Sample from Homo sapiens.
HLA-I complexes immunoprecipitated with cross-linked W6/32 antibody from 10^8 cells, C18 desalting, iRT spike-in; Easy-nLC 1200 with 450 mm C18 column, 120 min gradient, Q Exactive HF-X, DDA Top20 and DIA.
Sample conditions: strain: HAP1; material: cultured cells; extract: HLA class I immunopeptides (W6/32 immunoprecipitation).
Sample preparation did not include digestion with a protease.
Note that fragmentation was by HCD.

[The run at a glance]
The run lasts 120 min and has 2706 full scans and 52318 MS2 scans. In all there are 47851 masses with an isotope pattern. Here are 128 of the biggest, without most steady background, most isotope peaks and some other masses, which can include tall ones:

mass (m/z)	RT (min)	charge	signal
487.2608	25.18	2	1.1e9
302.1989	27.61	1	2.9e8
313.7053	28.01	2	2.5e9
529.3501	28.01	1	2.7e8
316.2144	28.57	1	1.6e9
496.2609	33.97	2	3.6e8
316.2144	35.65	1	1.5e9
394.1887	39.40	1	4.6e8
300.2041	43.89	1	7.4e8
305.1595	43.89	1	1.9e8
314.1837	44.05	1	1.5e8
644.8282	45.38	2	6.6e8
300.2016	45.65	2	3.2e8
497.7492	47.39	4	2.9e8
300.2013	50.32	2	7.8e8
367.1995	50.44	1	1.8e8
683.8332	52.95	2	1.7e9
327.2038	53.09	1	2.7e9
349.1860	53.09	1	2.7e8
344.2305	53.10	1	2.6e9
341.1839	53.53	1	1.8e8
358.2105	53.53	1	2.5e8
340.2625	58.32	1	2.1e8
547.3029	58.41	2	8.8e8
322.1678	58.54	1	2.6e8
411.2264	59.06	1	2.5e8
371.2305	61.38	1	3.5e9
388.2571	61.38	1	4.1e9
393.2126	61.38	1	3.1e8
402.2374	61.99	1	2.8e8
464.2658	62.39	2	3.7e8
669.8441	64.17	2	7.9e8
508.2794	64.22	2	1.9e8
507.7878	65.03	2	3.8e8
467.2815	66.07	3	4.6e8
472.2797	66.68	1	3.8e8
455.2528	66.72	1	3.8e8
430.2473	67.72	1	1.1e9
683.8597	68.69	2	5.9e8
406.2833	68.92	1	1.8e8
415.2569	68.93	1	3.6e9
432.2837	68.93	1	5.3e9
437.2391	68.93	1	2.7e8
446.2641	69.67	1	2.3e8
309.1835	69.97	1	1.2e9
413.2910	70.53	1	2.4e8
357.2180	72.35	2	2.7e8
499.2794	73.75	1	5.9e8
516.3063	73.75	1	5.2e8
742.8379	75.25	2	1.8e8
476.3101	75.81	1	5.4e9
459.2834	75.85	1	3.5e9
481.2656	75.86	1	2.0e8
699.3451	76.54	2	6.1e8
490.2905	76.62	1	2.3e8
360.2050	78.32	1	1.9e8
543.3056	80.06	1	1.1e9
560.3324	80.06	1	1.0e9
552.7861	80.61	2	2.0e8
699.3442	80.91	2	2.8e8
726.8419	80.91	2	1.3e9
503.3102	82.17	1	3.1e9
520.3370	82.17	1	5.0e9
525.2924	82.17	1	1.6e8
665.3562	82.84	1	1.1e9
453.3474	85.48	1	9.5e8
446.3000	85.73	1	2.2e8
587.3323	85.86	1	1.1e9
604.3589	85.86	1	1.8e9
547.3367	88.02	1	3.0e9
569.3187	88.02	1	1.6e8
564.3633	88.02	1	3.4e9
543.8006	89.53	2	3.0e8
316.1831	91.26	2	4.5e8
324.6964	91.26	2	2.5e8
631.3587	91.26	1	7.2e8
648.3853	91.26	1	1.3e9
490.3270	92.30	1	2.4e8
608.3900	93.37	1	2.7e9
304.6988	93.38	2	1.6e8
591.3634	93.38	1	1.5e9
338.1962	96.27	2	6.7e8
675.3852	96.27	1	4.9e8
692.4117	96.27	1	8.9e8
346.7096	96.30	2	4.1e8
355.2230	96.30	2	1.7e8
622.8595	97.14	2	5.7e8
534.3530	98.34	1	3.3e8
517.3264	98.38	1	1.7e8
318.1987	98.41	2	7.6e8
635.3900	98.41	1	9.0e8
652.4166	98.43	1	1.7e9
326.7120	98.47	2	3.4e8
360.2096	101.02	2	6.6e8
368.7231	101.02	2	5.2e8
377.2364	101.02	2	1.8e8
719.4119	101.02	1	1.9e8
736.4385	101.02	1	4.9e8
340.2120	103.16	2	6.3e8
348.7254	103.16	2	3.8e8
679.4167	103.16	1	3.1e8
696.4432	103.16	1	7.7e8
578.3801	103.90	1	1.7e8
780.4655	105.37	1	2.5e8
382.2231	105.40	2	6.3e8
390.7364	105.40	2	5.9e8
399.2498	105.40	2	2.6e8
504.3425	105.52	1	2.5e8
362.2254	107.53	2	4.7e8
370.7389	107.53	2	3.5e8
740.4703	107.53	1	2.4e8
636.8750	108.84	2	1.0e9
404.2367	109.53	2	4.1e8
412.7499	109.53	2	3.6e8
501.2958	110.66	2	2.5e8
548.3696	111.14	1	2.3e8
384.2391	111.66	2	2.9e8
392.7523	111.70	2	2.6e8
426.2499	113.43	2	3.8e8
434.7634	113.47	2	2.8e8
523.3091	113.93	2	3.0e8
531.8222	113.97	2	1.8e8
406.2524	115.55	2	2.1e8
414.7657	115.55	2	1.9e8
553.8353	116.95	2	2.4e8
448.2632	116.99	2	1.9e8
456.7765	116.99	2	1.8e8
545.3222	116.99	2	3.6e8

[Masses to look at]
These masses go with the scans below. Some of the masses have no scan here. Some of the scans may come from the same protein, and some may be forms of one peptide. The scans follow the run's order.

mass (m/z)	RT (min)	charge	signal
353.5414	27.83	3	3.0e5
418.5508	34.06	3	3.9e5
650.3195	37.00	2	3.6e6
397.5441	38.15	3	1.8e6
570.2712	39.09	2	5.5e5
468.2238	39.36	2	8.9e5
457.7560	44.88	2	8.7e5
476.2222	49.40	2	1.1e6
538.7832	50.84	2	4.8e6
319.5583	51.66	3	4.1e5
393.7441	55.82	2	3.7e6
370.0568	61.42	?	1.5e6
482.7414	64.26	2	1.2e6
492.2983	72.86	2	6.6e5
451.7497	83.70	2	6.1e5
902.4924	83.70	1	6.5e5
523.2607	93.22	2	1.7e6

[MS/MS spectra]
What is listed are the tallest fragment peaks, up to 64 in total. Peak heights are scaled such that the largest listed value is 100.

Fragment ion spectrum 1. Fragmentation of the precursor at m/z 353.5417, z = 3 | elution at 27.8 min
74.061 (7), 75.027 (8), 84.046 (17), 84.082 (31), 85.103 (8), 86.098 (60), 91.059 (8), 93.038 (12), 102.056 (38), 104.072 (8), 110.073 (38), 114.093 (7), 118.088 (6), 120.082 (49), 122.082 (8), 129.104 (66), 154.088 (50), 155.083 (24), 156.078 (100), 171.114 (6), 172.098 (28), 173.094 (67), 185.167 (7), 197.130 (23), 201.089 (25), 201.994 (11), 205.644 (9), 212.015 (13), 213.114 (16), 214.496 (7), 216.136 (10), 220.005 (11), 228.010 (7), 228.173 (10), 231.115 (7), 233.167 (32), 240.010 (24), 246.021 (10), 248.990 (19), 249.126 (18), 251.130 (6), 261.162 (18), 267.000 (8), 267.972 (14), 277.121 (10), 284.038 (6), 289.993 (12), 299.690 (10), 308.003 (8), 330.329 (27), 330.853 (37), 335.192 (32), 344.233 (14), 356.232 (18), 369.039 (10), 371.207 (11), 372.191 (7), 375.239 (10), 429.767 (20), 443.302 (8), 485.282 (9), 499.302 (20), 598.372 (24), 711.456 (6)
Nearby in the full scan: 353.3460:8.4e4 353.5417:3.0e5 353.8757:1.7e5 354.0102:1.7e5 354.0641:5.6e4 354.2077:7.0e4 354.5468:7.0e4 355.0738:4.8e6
Fragment assignments:
  84.046 Imm-E-H2O
  84.082 Imm-K-NH3
  86.098 Imm-L/I
  102.056 Imm-E
  110.073 Imm-H
  120.082 Imm-F
  156.078 y1
  173.094 a2
  201.089 b2
  299.690 y5++
  344.233 int KSK
  356.232 y6++
  371.207 y3
  429.767 y7++
  443.302 int VKSK
  485.282 y8-H2O++
  499.302 y4
  598.372 y5
  711.456 y6
Plausible peptides:
1) AEFLVKSKH	secure
From: Lysine-specific histone demethylase 1A (KDM1A, O60341)

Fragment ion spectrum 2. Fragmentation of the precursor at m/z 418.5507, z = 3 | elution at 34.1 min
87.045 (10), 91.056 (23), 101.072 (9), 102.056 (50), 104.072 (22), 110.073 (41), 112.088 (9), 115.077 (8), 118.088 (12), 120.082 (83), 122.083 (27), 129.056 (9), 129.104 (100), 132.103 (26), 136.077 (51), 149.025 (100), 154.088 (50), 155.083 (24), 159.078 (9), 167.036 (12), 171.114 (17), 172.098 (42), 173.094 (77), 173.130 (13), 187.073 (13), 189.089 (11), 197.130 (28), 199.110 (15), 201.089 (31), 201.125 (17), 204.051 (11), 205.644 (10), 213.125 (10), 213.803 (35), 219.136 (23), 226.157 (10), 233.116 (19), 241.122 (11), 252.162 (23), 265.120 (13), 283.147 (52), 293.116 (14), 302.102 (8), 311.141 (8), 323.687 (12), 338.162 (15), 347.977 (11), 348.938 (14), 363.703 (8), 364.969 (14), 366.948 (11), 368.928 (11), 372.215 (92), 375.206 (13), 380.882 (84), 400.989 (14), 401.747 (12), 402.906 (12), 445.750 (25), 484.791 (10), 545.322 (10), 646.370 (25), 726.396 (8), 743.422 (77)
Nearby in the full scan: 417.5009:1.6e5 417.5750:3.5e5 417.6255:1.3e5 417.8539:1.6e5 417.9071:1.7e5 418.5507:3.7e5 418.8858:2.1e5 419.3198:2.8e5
Fragment assignments:
  101.072 Imm-Q
  102.056 Imm-E
  112.088 Imm-R-NH3
  120.082 Imm-F
  136.077 Imm-Y
  173.094 a2
  201.089 b2
  323.687 y5++
  363.703 y6-NH3++
  372.215 y6++
  445.750 y7++
  545.322 y4
  646.370 y5
  726.396 y6-NH3
  743.422 y6
Plausible peptides:
1) AEYFPTKNRQ	probable
From: Inactive glycosyltransferase 25 family member 3 (CERCAM, Q5T4B2)

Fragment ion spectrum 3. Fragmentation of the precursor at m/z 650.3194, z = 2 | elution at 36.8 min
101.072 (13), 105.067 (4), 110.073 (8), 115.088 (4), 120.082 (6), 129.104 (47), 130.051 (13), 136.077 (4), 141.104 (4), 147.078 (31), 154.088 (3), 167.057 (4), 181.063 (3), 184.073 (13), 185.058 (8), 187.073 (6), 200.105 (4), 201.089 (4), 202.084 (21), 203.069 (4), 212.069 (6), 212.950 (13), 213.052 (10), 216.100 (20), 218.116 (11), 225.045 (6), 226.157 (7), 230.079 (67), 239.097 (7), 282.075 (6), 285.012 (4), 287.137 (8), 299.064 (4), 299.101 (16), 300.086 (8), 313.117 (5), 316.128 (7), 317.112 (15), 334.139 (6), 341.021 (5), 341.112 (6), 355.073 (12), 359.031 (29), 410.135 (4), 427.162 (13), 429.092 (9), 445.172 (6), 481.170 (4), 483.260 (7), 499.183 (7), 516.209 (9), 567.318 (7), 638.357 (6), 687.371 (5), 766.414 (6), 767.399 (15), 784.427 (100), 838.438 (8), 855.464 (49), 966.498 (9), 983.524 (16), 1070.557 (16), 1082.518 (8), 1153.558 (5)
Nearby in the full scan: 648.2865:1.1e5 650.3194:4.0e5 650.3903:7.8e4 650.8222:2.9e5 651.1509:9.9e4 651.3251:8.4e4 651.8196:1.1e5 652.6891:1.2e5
Fragment assignments: -
Plausible peptides: no peptide assigned

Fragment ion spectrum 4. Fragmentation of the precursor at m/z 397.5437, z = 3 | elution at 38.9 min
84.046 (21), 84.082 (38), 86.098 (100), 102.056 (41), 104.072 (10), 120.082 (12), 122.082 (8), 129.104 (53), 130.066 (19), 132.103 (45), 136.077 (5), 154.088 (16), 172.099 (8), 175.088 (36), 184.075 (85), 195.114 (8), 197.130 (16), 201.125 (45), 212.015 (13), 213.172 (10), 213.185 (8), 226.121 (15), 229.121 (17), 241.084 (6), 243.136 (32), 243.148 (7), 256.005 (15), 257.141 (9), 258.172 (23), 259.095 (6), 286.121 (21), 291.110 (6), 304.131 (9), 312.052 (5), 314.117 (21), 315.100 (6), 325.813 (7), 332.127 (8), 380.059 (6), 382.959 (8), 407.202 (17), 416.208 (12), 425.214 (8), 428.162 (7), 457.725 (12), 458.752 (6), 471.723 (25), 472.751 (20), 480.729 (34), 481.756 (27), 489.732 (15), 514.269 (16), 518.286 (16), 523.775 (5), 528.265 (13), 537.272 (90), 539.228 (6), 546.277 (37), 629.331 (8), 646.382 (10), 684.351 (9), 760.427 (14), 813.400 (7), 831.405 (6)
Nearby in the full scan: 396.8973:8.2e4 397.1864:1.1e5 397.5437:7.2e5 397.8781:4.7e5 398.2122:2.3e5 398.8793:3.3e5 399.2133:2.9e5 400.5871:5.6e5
Fragment assignments: -
Plausible peptides: no peptide assigned

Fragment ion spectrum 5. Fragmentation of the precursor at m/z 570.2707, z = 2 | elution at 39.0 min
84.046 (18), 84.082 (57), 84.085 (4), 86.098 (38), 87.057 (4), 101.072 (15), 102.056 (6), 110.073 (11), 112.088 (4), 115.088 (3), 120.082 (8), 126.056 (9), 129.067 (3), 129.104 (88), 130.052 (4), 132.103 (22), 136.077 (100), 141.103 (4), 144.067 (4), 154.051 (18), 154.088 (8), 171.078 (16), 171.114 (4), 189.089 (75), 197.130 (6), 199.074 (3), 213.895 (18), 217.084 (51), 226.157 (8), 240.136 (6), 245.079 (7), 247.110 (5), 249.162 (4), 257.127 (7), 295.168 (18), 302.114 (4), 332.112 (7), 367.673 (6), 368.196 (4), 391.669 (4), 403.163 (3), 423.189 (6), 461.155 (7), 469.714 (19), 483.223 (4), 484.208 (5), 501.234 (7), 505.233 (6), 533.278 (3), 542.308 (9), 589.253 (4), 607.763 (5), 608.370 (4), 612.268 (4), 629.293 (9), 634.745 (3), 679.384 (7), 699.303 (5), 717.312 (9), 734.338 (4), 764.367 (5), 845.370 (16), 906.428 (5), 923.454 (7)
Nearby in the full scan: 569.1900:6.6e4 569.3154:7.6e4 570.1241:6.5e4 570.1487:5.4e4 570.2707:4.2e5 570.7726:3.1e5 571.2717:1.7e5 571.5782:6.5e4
Fragment assignments:
  84.046 Imm-E-H2O
  84.082 Imm-K-NH3
  86.098 Imm-L/I
  101.072 Imm-Q
  102.056 Imm-E
  132.103 y1
  136.077 Imm-Y
  189.089 a2
  199.074 b2-H2O
  217.084 b2
  245.079 int ED
  257.127 int QQ
  295.168 y2
  332.112 b3
  423.189 b7++
  461.155 b4
  501.234 int DEKQ
  533.278 y4-H2O
  589.253 b5
  679.384 y5
  699.303 b6-H2O
  717.312 b6
  845.370 b7
  906.428 y7-NH3
  923.454 y7
Plausible peptides:
1) SEDEKQQYL	secure
From: Sister chromatid cohesion protein PDS5 homolog A (PDS5A, Q29RF7)

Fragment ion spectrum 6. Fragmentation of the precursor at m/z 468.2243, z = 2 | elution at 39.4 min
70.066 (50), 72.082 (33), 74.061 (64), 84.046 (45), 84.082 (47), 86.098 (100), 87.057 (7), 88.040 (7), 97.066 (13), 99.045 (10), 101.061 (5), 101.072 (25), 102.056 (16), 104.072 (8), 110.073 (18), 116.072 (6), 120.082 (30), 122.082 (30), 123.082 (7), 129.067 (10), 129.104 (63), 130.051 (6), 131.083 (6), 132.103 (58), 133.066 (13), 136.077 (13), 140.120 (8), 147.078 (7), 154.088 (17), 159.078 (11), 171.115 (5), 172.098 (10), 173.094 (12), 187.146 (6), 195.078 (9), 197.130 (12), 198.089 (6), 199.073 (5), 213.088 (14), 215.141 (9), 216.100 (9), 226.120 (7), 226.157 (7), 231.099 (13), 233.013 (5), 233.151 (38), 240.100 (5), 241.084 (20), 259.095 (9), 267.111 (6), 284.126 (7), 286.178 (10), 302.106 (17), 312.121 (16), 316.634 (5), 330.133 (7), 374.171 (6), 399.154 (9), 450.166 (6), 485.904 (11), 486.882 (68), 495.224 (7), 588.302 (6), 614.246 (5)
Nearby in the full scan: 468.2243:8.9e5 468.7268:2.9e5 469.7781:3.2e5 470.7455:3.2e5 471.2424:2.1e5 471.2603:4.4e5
Fragment assignments:
  74.061 Imm-T
  84.046 Imm-E-H2O
  86.098 Imm-L/I
  101.072 Imm-Q
  102.056 a1
  132.103 y1
  215.141 y2-H2O
  231.099 a2
  233.151 y2
  241.084 b2-H2O
  259.095 b2
  286.178 y3-H2O
  312.121 b3-H2O
  330.133 b3
  374.171 int ASSQ
  399.154 b4-H2O
  588.302 y6-H2O
  614.246 b6-H2O
Plausible peptides:
1) EEASSQATL	secure
From: Fanconi anemia group I protein (FANCI, Q9NVI1)

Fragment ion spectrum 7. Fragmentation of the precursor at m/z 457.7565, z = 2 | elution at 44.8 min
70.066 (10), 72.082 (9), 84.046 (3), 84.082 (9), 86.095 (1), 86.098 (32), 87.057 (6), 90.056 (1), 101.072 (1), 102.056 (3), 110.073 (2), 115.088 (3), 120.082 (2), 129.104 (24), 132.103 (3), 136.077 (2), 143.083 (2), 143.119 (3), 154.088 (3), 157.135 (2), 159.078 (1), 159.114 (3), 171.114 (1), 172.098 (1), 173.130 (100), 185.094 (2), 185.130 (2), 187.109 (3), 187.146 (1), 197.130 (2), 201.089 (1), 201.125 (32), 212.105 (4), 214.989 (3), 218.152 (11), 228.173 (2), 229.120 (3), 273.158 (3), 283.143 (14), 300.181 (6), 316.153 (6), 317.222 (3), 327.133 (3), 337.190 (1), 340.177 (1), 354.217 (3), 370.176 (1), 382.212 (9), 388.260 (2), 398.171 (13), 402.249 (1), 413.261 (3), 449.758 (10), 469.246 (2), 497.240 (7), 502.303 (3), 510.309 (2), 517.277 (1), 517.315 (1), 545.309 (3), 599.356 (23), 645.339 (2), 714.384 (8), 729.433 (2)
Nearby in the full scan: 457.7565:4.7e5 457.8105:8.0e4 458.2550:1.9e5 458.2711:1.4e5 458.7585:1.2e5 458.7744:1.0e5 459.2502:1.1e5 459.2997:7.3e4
Fragment assignments:
  70.066 Imm-P
  72.082 Imm-V
  84.082 Imm-K-NH3
  86.098 Imm-L/I
  87.057 Imm-N
  90.056 y1
  143.119 int AV-CO
  171.114 int AV
  173.130 a2
  201.125 b2
  212.105 int PN
  218.152 y2
  228.173 int VK
  229.120 int LD
  283.143 int PNA
  300.181 y6++
  316.153 b3
  317.222 y3
  327.133 int DPN
  382.212 int PNAV
  388.260 y4
  398.171 int DPNA
  413.261 int NAVK
  502.303 y5
  510.309 int PNAVK
  599.356 y6
  714.384 y7
Plausible peptides:
1) SLDPNAVKA	secure
From: Sister chromatid cohesion protein PDS5 homolog A (PDS5A, Q29RF7)

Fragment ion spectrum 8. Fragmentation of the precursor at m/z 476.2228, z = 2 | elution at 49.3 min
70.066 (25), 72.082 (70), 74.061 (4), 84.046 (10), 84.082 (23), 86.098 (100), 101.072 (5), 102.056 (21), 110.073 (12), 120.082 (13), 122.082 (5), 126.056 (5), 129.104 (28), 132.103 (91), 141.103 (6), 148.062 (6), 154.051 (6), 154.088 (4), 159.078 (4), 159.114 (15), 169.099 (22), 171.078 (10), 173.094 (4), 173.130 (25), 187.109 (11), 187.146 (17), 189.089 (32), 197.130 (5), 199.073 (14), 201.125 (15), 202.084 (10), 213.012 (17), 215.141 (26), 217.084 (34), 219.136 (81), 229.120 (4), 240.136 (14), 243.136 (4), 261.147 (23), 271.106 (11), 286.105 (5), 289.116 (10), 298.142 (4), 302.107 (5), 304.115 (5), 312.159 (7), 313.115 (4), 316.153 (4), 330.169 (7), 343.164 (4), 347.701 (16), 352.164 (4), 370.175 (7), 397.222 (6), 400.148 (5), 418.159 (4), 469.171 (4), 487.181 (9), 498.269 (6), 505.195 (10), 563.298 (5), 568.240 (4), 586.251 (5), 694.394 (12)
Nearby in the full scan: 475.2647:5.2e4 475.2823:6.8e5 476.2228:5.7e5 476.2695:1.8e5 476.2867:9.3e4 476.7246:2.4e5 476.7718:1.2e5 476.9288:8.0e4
Fragment assignments:
  72.082 Imm-V
  84.046 Imm-E-H2O
  86.098 Imm-L/I
  102.056 Imm-E
  132.103 y1
  159.114 int SV-CO
  169.099 int SV-H2O
  187.109 int SV
  189.089 a2
  199.073 b2-H2O
  201.125 y2-H2O
  202.084 int SN
  217.084 b2
  219.136 y2
  229.120 int VE
  271.106 int SNS-H2O
  286.105 b3-H2O
  289.116 int SNS
  298.142 int SVE-H2O
  304.115 b3
  316.153 int SVE
  330.169 y3-H2O
  400.148 b4-H2O
  418.159 b4
  487.181 b5-H2O
  505.195 b5
  586.251 b6-H2O
Plausible peptides:
1) SESNSVESL	secure
From: Angio-associated migratory cell protein (AAMP, Q13685)

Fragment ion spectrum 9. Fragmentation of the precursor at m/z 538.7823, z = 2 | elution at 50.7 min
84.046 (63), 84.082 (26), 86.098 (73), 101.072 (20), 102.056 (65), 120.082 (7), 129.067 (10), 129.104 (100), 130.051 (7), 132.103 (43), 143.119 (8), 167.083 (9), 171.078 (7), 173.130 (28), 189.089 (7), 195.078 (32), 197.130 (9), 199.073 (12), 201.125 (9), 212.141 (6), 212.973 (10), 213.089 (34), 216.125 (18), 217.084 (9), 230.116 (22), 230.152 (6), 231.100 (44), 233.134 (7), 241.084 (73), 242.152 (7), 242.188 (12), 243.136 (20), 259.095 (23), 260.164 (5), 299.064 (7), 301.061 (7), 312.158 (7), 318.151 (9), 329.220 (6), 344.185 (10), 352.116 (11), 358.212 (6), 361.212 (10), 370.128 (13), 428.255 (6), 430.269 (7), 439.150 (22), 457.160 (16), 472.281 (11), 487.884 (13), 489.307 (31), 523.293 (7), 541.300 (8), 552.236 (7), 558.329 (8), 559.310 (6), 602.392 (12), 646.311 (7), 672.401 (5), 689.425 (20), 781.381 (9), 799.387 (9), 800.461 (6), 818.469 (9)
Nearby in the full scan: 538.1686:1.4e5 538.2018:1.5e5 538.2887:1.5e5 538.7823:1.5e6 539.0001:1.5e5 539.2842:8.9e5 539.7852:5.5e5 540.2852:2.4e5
Fragment assignments:
  84.046 Imm-E-H2O
  84.082 Imm-K-NH3
  86.098 Imm-L/I
  101.072 Imm-Q
  102.056 a1
  132.103 y1
  173.130 int SL-CO
  189.089 int ES-CO
  199.073 int ES-H2O
  201.125 int SL
  212.141 int KT-H2O
  217.084 int ES
  230.116 int TQ
  230.152 int KT
  231.100 a2
  241.084 b2-H2O
  242.152 y2-H2O
  242.188 int LK
  243.136 y2-NH3
  259.095 b2
  260.164 y2
  329.220 int SLK
  344.185 y3-NH3
  358.212 int KTQ
  361.212 y3
  370.128 b3-H2O
  430.269 int SLKT
  457.160 b4-H2O
  472.281 y4-NH3
  489.307 y4
  602.392 y5
  672.401 y6-NH3
  689.425 y6
  799.387 b7-H2O
  800.461 y7-H2O
  818.469 y7
Plausible peptides:
1) EEESLKTQL	secure
From: N-acetylglucosamine-1-phosphotransferase subunits alpha/beta (GNPTAB, Q3T906)

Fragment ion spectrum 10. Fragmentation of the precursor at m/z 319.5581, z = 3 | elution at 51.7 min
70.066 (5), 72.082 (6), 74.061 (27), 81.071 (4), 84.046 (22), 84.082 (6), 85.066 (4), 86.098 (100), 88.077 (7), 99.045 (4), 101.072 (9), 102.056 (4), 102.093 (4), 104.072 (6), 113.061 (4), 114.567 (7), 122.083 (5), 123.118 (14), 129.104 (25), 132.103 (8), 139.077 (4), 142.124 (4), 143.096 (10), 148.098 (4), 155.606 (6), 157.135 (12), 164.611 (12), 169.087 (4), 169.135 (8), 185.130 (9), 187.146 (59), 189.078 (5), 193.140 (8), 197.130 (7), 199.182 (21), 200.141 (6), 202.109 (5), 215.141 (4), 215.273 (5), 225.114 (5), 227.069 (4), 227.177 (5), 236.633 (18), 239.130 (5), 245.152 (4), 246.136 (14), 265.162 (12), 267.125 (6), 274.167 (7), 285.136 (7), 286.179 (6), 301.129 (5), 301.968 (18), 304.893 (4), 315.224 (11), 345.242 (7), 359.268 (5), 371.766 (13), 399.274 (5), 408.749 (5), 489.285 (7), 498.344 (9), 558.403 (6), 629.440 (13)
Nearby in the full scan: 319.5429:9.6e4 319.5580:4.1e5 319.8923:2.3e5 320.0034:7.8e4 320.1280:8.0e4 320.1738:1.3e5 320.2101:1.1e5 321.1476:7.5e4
Fragment assignments:
  72.082 Imm-V
  74.061 a1
  84.082 Imm-K-NH3
  86.098 Imm-L/I
  132.103 y1
  187.146 a2
  197.130 b2-H2O
  215.141 b2
  315.224 y6++
  359.268 y3
  371.766 y7++
  399.274 int AAKK
  558.403 y5
  629.440 y6
Plausible peptides:
1) TIIAAKKVL	secure
From: Bifunctional methylenetetrahydrofolate dehydrogenase/cyclohydrolase, mitochondrial (MTHFD2, P13995)

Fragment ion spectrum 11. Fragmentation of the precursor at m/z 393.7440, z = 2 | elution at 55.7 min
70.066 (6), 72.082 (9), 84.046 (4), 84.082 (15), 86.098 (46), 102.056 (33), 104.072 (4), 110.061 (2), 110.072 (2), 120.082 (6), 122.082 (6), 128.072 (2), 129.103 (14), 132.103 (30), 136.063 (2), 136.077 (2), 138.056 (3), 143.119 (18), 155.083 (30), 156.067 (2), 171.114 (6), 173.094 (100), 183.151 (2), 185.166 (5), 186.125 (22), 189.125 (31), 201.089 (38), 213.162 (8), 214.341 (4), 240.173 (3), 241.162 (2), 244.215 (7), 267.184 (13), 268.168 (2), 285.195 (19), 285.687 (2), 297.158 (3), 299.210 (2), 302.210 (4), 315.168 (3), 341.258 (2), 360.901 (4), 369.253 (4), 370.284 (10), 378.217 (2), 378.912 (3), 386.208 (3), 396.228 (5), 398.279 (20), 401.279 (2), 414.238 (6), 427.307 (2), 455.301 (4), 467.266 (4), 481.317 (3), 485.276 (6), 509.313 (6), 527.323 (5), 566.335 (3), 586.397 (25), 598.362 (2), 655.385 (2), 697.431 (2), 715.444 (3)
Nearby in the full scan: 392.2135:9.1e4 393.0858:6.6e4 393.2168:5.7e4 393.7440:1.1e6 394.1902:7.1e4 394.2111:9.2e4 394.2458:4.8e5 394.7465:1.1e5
Fragment assignments:
  72.082 Imm-V
  84.046 Imm-E-H2O
  84.082 Imm-K-NH3
  86.098 Imm-L/I
  102.056 Imm-E
  132.103 y1
  171.114 y2-H2O
  173.094 a2
  185.166 int VI-CO
  186.125 int GK
  189.125 y2
  201.089 b2
  213.162 int VI
  285.195 int GKV
  297.158 int EGK-H2O
  302.210 y3
  315.168 int EGK
  341.258 int KVI
  386.208 b4
  398.279 int GKVI
  401.279 y4
  414.238 int EGKV
  467.266 b5-H2O
  485.276 b5
  586.397 y6
  598.362 b6
  655.385 b7
  697.431 y7-H2O
  715.444 y7
Plausible peptides:
1) AEGKVIGL	probable
From: Cell division cycle-associated protein 2 (CDCA2, Q69YH5)

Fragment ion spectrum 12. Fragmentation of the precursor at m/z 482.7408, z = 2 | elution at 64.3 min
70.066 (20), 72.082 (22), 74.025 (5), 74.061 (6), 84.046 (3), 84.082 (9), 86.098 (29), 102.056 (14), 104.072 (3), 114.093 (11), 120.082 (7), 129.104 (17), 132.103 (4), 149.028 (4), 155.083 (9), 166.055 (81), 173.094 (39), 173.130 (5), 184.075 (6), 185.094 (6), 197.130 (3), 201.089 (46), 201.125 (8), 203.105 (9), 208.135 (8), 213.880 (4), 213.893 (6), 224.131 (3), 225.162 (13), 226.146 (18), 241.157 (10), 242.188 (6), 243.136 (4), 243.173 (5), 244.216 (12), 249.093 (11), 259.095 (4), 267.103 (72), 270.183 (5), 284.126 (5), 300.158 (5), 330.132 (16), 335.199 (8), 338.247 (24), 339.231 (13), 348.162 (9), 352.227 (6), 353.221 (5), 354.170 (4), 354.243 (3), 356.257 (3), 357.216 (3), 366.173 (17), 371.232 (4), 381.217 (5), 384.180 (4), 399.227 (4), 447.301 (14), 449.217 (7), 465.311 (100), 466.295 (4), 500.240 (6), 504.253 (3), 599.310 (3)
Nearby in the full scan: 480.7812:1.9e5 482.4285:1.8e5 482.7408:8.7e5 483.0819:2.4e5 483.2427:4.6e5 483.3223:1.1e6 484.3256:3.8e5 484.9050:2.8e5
Fragment assignments:
  72.082 Imm-V
  74.061 Imm-T
  84.046 Imm-E-H2O
  86.098 Imm-L/I
  102.056 Imm-E
  166.055 y1
  173.094 a2
  173.130 int VT-CO
  201.089 b2
  201.125 int VT
  203.105 y2-CH4SO
  243.136 int EL
  249.093 y2-H2O
  259.095 int EE
  267.103 y2
  270.183 int LGV
  300.158 int ELG
  330.132 b3
  348.162 y3-H2O
  357.216 int GVVT
  366.173 y3
  399.227 int ELGV
  500.240 b5
  504.253 y5-H2O
  599.310 b6
Plausible peptides:
1) AEELGVVTM[Oxidation]	secure
From: VWFA and cache domain-containing protein 1 (CACHD1, Q5VU97)

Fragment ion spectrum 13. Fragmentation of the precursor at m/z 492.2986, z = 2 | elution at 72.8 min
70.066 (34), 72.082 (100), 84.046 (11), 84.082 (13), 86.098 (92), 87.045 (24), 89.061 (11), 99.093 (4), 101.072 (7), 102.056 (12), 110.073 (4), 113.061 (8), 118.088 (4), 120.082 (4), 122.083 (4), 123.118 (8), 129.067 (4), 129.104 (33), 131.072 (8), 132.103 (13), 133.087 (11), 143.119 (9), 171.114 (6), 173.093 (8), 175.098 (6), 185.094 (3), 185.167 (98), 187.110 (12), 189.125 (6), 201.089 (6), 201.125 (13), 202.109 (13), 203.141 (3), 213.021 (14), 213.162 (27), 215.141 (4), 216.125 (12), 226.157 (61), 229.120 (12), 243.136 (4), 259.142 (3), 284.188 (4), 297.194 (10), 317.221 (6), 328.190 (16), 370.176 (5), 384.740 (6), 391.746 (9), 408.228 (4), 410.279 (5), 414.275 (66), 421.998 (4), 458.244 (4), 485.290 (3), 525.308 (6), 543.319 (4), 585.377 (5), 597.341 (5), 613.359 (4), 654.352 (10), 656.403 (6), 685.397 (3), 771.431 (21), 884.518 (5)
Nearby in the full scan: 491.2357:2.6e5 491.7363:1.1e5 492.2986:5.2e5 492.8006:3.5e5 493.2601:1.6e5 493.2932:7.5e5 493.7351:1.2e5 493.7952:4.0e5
Fragment assignments:
  70.066 Imm-P
  72.082 Imm-V
  84.046 Imm-E-H2O
  84.082 Imm-K-NH3
  86.098 Imm-L/I
  102.056 Imm-E
  118.088 y1
  171.114 y2-H2O
  185.167 a2
  189.125 y2
  201.125 int LD-CO
  213.162 b2
  215.141 int LE-CO
  226.157 int PK
  229.120 int LD
  243.136 int LE
  297.194 int PKA
  317.221 y3
  328.190 b3
  414.275 y4
  525.308 y5-H2O
  543.319 y5
  656.403 y6
  771.431 y7
  884.518 y8
Plausible peptides:
1) VLDLEPKAV	secure
From: Coilin (COIL, P38432)

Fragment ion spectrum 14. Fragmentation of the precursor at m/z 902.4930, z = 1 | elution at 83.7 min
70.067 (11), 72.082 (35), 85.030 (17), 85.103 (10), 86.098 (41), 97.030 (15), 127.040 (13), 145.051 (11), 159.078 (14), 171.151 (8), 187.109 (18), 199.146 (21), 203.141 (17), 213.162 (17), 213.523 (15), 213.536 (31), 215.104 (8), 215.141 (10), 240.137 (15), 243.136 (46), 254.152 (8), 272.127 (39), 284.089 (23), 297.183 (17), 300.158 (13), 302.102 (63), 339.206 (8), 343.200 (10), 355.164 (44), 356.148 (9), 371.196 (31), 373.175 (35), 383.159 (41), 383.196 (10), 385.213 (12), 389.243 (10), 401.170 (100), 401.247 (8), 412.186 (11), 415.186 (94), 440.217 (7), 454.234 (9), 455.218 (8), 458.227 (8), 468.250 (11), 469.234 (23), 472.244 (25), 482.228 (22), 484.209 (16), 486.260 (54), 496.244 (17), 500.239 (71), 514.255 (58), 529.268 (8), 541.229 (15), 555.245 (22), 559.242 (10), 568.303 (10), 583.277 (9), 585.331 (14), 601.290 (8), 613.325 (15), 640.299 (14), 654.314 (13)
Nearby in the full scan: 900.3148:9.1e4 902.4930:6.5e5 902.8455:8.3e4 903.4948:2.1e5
Fragment assignments:
  72.082 Imm-V
  86.098 Imm-L/I
  203.141 y2
  215.141 a2
  243.136 b2
  272.127 int GDV
  284.089 int EGD-H2O
  300.158 b3
  302.102 int EGD
  371.196 int GDVV
  389.243 y4
  401.170 int EGDV
  415.186 b4
  486.260 a5
  496.244 b5-H2O
  514.255 b5
  585.331 y6-H2O
  613.325 b6
Plausible peptides:
1) IEGDVVSAL	favoured
2) LGEDVVGTL	outside chance
Another sequence also explains some of the peaks.
From: LIM and senescent cell antigen-like-containing domain protein 1 (LIMS1, P48059) (or a close relative), if the peptide is right

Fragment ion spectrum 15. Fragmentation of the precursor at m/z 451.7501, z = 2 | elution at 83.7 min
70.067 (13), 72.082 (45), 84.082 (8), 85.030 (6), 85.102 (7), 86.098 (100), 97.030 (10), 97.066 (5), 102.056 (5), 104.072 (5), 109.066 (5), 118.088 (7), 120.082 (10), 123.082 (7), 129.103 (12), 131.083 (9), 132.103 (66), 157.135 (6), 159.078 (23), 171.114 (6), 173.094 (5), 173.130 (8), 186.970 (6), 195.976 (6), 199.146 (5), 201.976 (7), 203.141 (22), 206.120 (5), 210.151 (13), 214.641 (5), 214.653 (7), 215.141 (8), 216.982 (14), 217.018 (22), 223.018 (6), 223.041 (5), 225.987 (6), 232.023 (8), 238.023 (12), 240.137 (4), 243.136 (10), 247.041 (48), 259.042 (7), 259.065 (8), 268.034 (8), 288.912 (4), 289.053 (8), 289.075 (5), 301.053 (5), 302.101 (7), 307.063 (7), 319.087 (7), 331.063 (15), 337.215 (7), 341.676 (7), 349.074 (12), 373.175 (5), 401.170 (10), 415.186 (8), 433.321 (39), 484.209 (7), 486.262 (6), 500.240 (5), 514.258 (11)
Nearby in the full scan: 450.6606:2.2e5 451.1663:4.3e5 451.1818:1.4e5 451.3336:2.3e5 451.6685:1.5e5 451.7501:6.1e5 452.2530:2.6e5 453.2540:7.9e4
Fragment assignments:
  72.082 Imm-V
  86.098 Imm-L/I
  102.056 Imm-E
  132.103 y1
  203.141 y2
  215.141 a2
  243.136 b2
  302.101 int EGD
  401.170 int EGDV
  415.186 b4
  486.262 a5
  514.258 b5
Plausible peptides:
1) IEGDVVSAL	probable
2) AVDDIVSAL	outside chance
Another sequence also explains some of the peaks.
From: LIM and senescent cell antigen-like-containing domain protein 1 (LIMS1, P48059) (or a close relative)

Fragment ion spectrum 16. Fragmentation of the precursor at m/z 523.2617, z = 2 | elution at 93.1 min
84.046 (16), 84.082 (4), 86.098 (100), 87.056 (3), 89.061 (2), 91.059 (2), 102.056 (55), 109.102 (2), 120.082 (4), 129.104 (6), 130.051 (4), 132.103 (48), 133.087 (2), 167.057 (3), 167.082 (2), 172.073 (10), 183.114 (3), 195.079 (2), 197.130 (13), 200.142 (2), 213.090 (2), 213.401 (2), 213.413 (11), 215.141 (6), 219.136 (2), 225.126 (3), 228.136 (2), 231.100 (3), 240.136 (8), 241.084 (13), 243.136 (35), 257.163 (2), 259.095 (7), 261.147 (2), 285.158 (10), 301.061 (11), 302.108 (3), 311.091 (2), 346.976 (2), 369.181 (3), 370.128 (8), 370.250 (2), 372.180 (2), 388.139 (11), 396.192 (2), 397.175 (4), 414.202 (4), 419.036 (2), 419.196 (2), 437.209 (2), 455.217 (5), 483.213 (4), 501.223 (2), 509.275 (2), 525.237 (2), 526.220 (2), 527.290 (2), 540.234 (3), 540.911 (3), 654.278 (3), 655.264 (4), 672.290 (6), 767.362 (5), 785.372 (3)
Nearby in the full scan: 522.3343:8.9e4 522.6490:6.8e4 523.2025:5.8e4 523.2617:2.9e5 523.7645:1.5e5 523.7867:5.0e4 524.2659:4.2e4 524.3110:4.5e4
Fragment assignments:
  84.046 Imm-E-H2O
  86.098 Imm-L/I
  87.056 Imm-N
  102.056 a1
  132.103 y1
  172.073 int GN
  200.142 int NL-CO
  228.136 int NL
  231.100 a2
  241.084 b2-H2O
  243.136 y2-H2O
  259.095 b2
  261.147 y2
  285.158 int IGN
  370.128 b3-H2O
  372.180 int EEI
  388.139 b3
  414.202 int EIGN
  483.213 b4-H2O
  501.223 b4
  527.290 y5-H2O
  540.234 b5-H2O
  654.278 b6-H2O
  655.264 b6-NH3
  672.290 b6
  767.362 b7-H2O
  785.372 b7
Plausible peptides:
1) EEEIGNLEL	secure
From: Nuclear autoantigenic sperm protein (NASP, P49321)

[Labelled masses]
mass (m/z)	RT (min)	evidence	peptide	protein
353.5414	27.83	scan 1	AEFLVKSKH	KDM1A
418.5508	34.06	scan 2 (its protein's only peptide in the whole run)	AEYFPTKNRQ	CERCAM (rests on one peptide)
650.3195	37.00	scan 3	unlabelled	-
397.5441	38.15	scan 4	unlabelled	-
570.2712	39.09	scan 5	SEDEKQQYL	PDS5A
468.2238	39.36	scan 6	EEASSQATL	FANCI
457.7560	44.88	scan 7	SLDPNAVKA	PDS5A
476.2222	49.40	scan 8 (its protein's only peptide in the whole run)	SESNSVESL	AAMP (rests on one peptide)
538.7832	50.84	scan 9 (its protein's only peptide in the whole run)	EEESLKTQL	GNPTAB (rests on one peptide)
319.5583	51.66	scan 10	TIIAAKKVL	MTHFD2
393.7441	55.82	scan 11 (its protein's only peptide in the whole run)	AEGKVIGL	CDCA2 (rests on one peptide)
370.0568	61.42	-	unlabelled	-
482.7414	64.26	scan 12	AEELGVVTM[Oxidation]	CACHD1
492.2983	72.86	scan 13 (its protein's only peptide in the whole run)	VLDLEPKAV	COIL (rests on one peptide)
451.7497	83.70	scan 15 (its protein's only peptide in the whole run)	IEGDVVSAL	LIMS1 (or a close relative) (rests on one peptide)
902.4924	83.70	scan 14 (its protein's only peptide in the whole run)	IEGDVVSAL (uncertain)	LIMS1 (or a close relative), if the peptide is right (rests on one peptide)
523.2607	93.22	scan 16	EEEIGNLEL	NASP

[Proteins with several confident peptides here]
- Scans 5 and 7: 2 peptides of Sister chromatid cohesion protein PDS5 homolog A (PDS5A, Q29RF7). These scans cover residues 59-67 and 493-501 of its 1337 residues.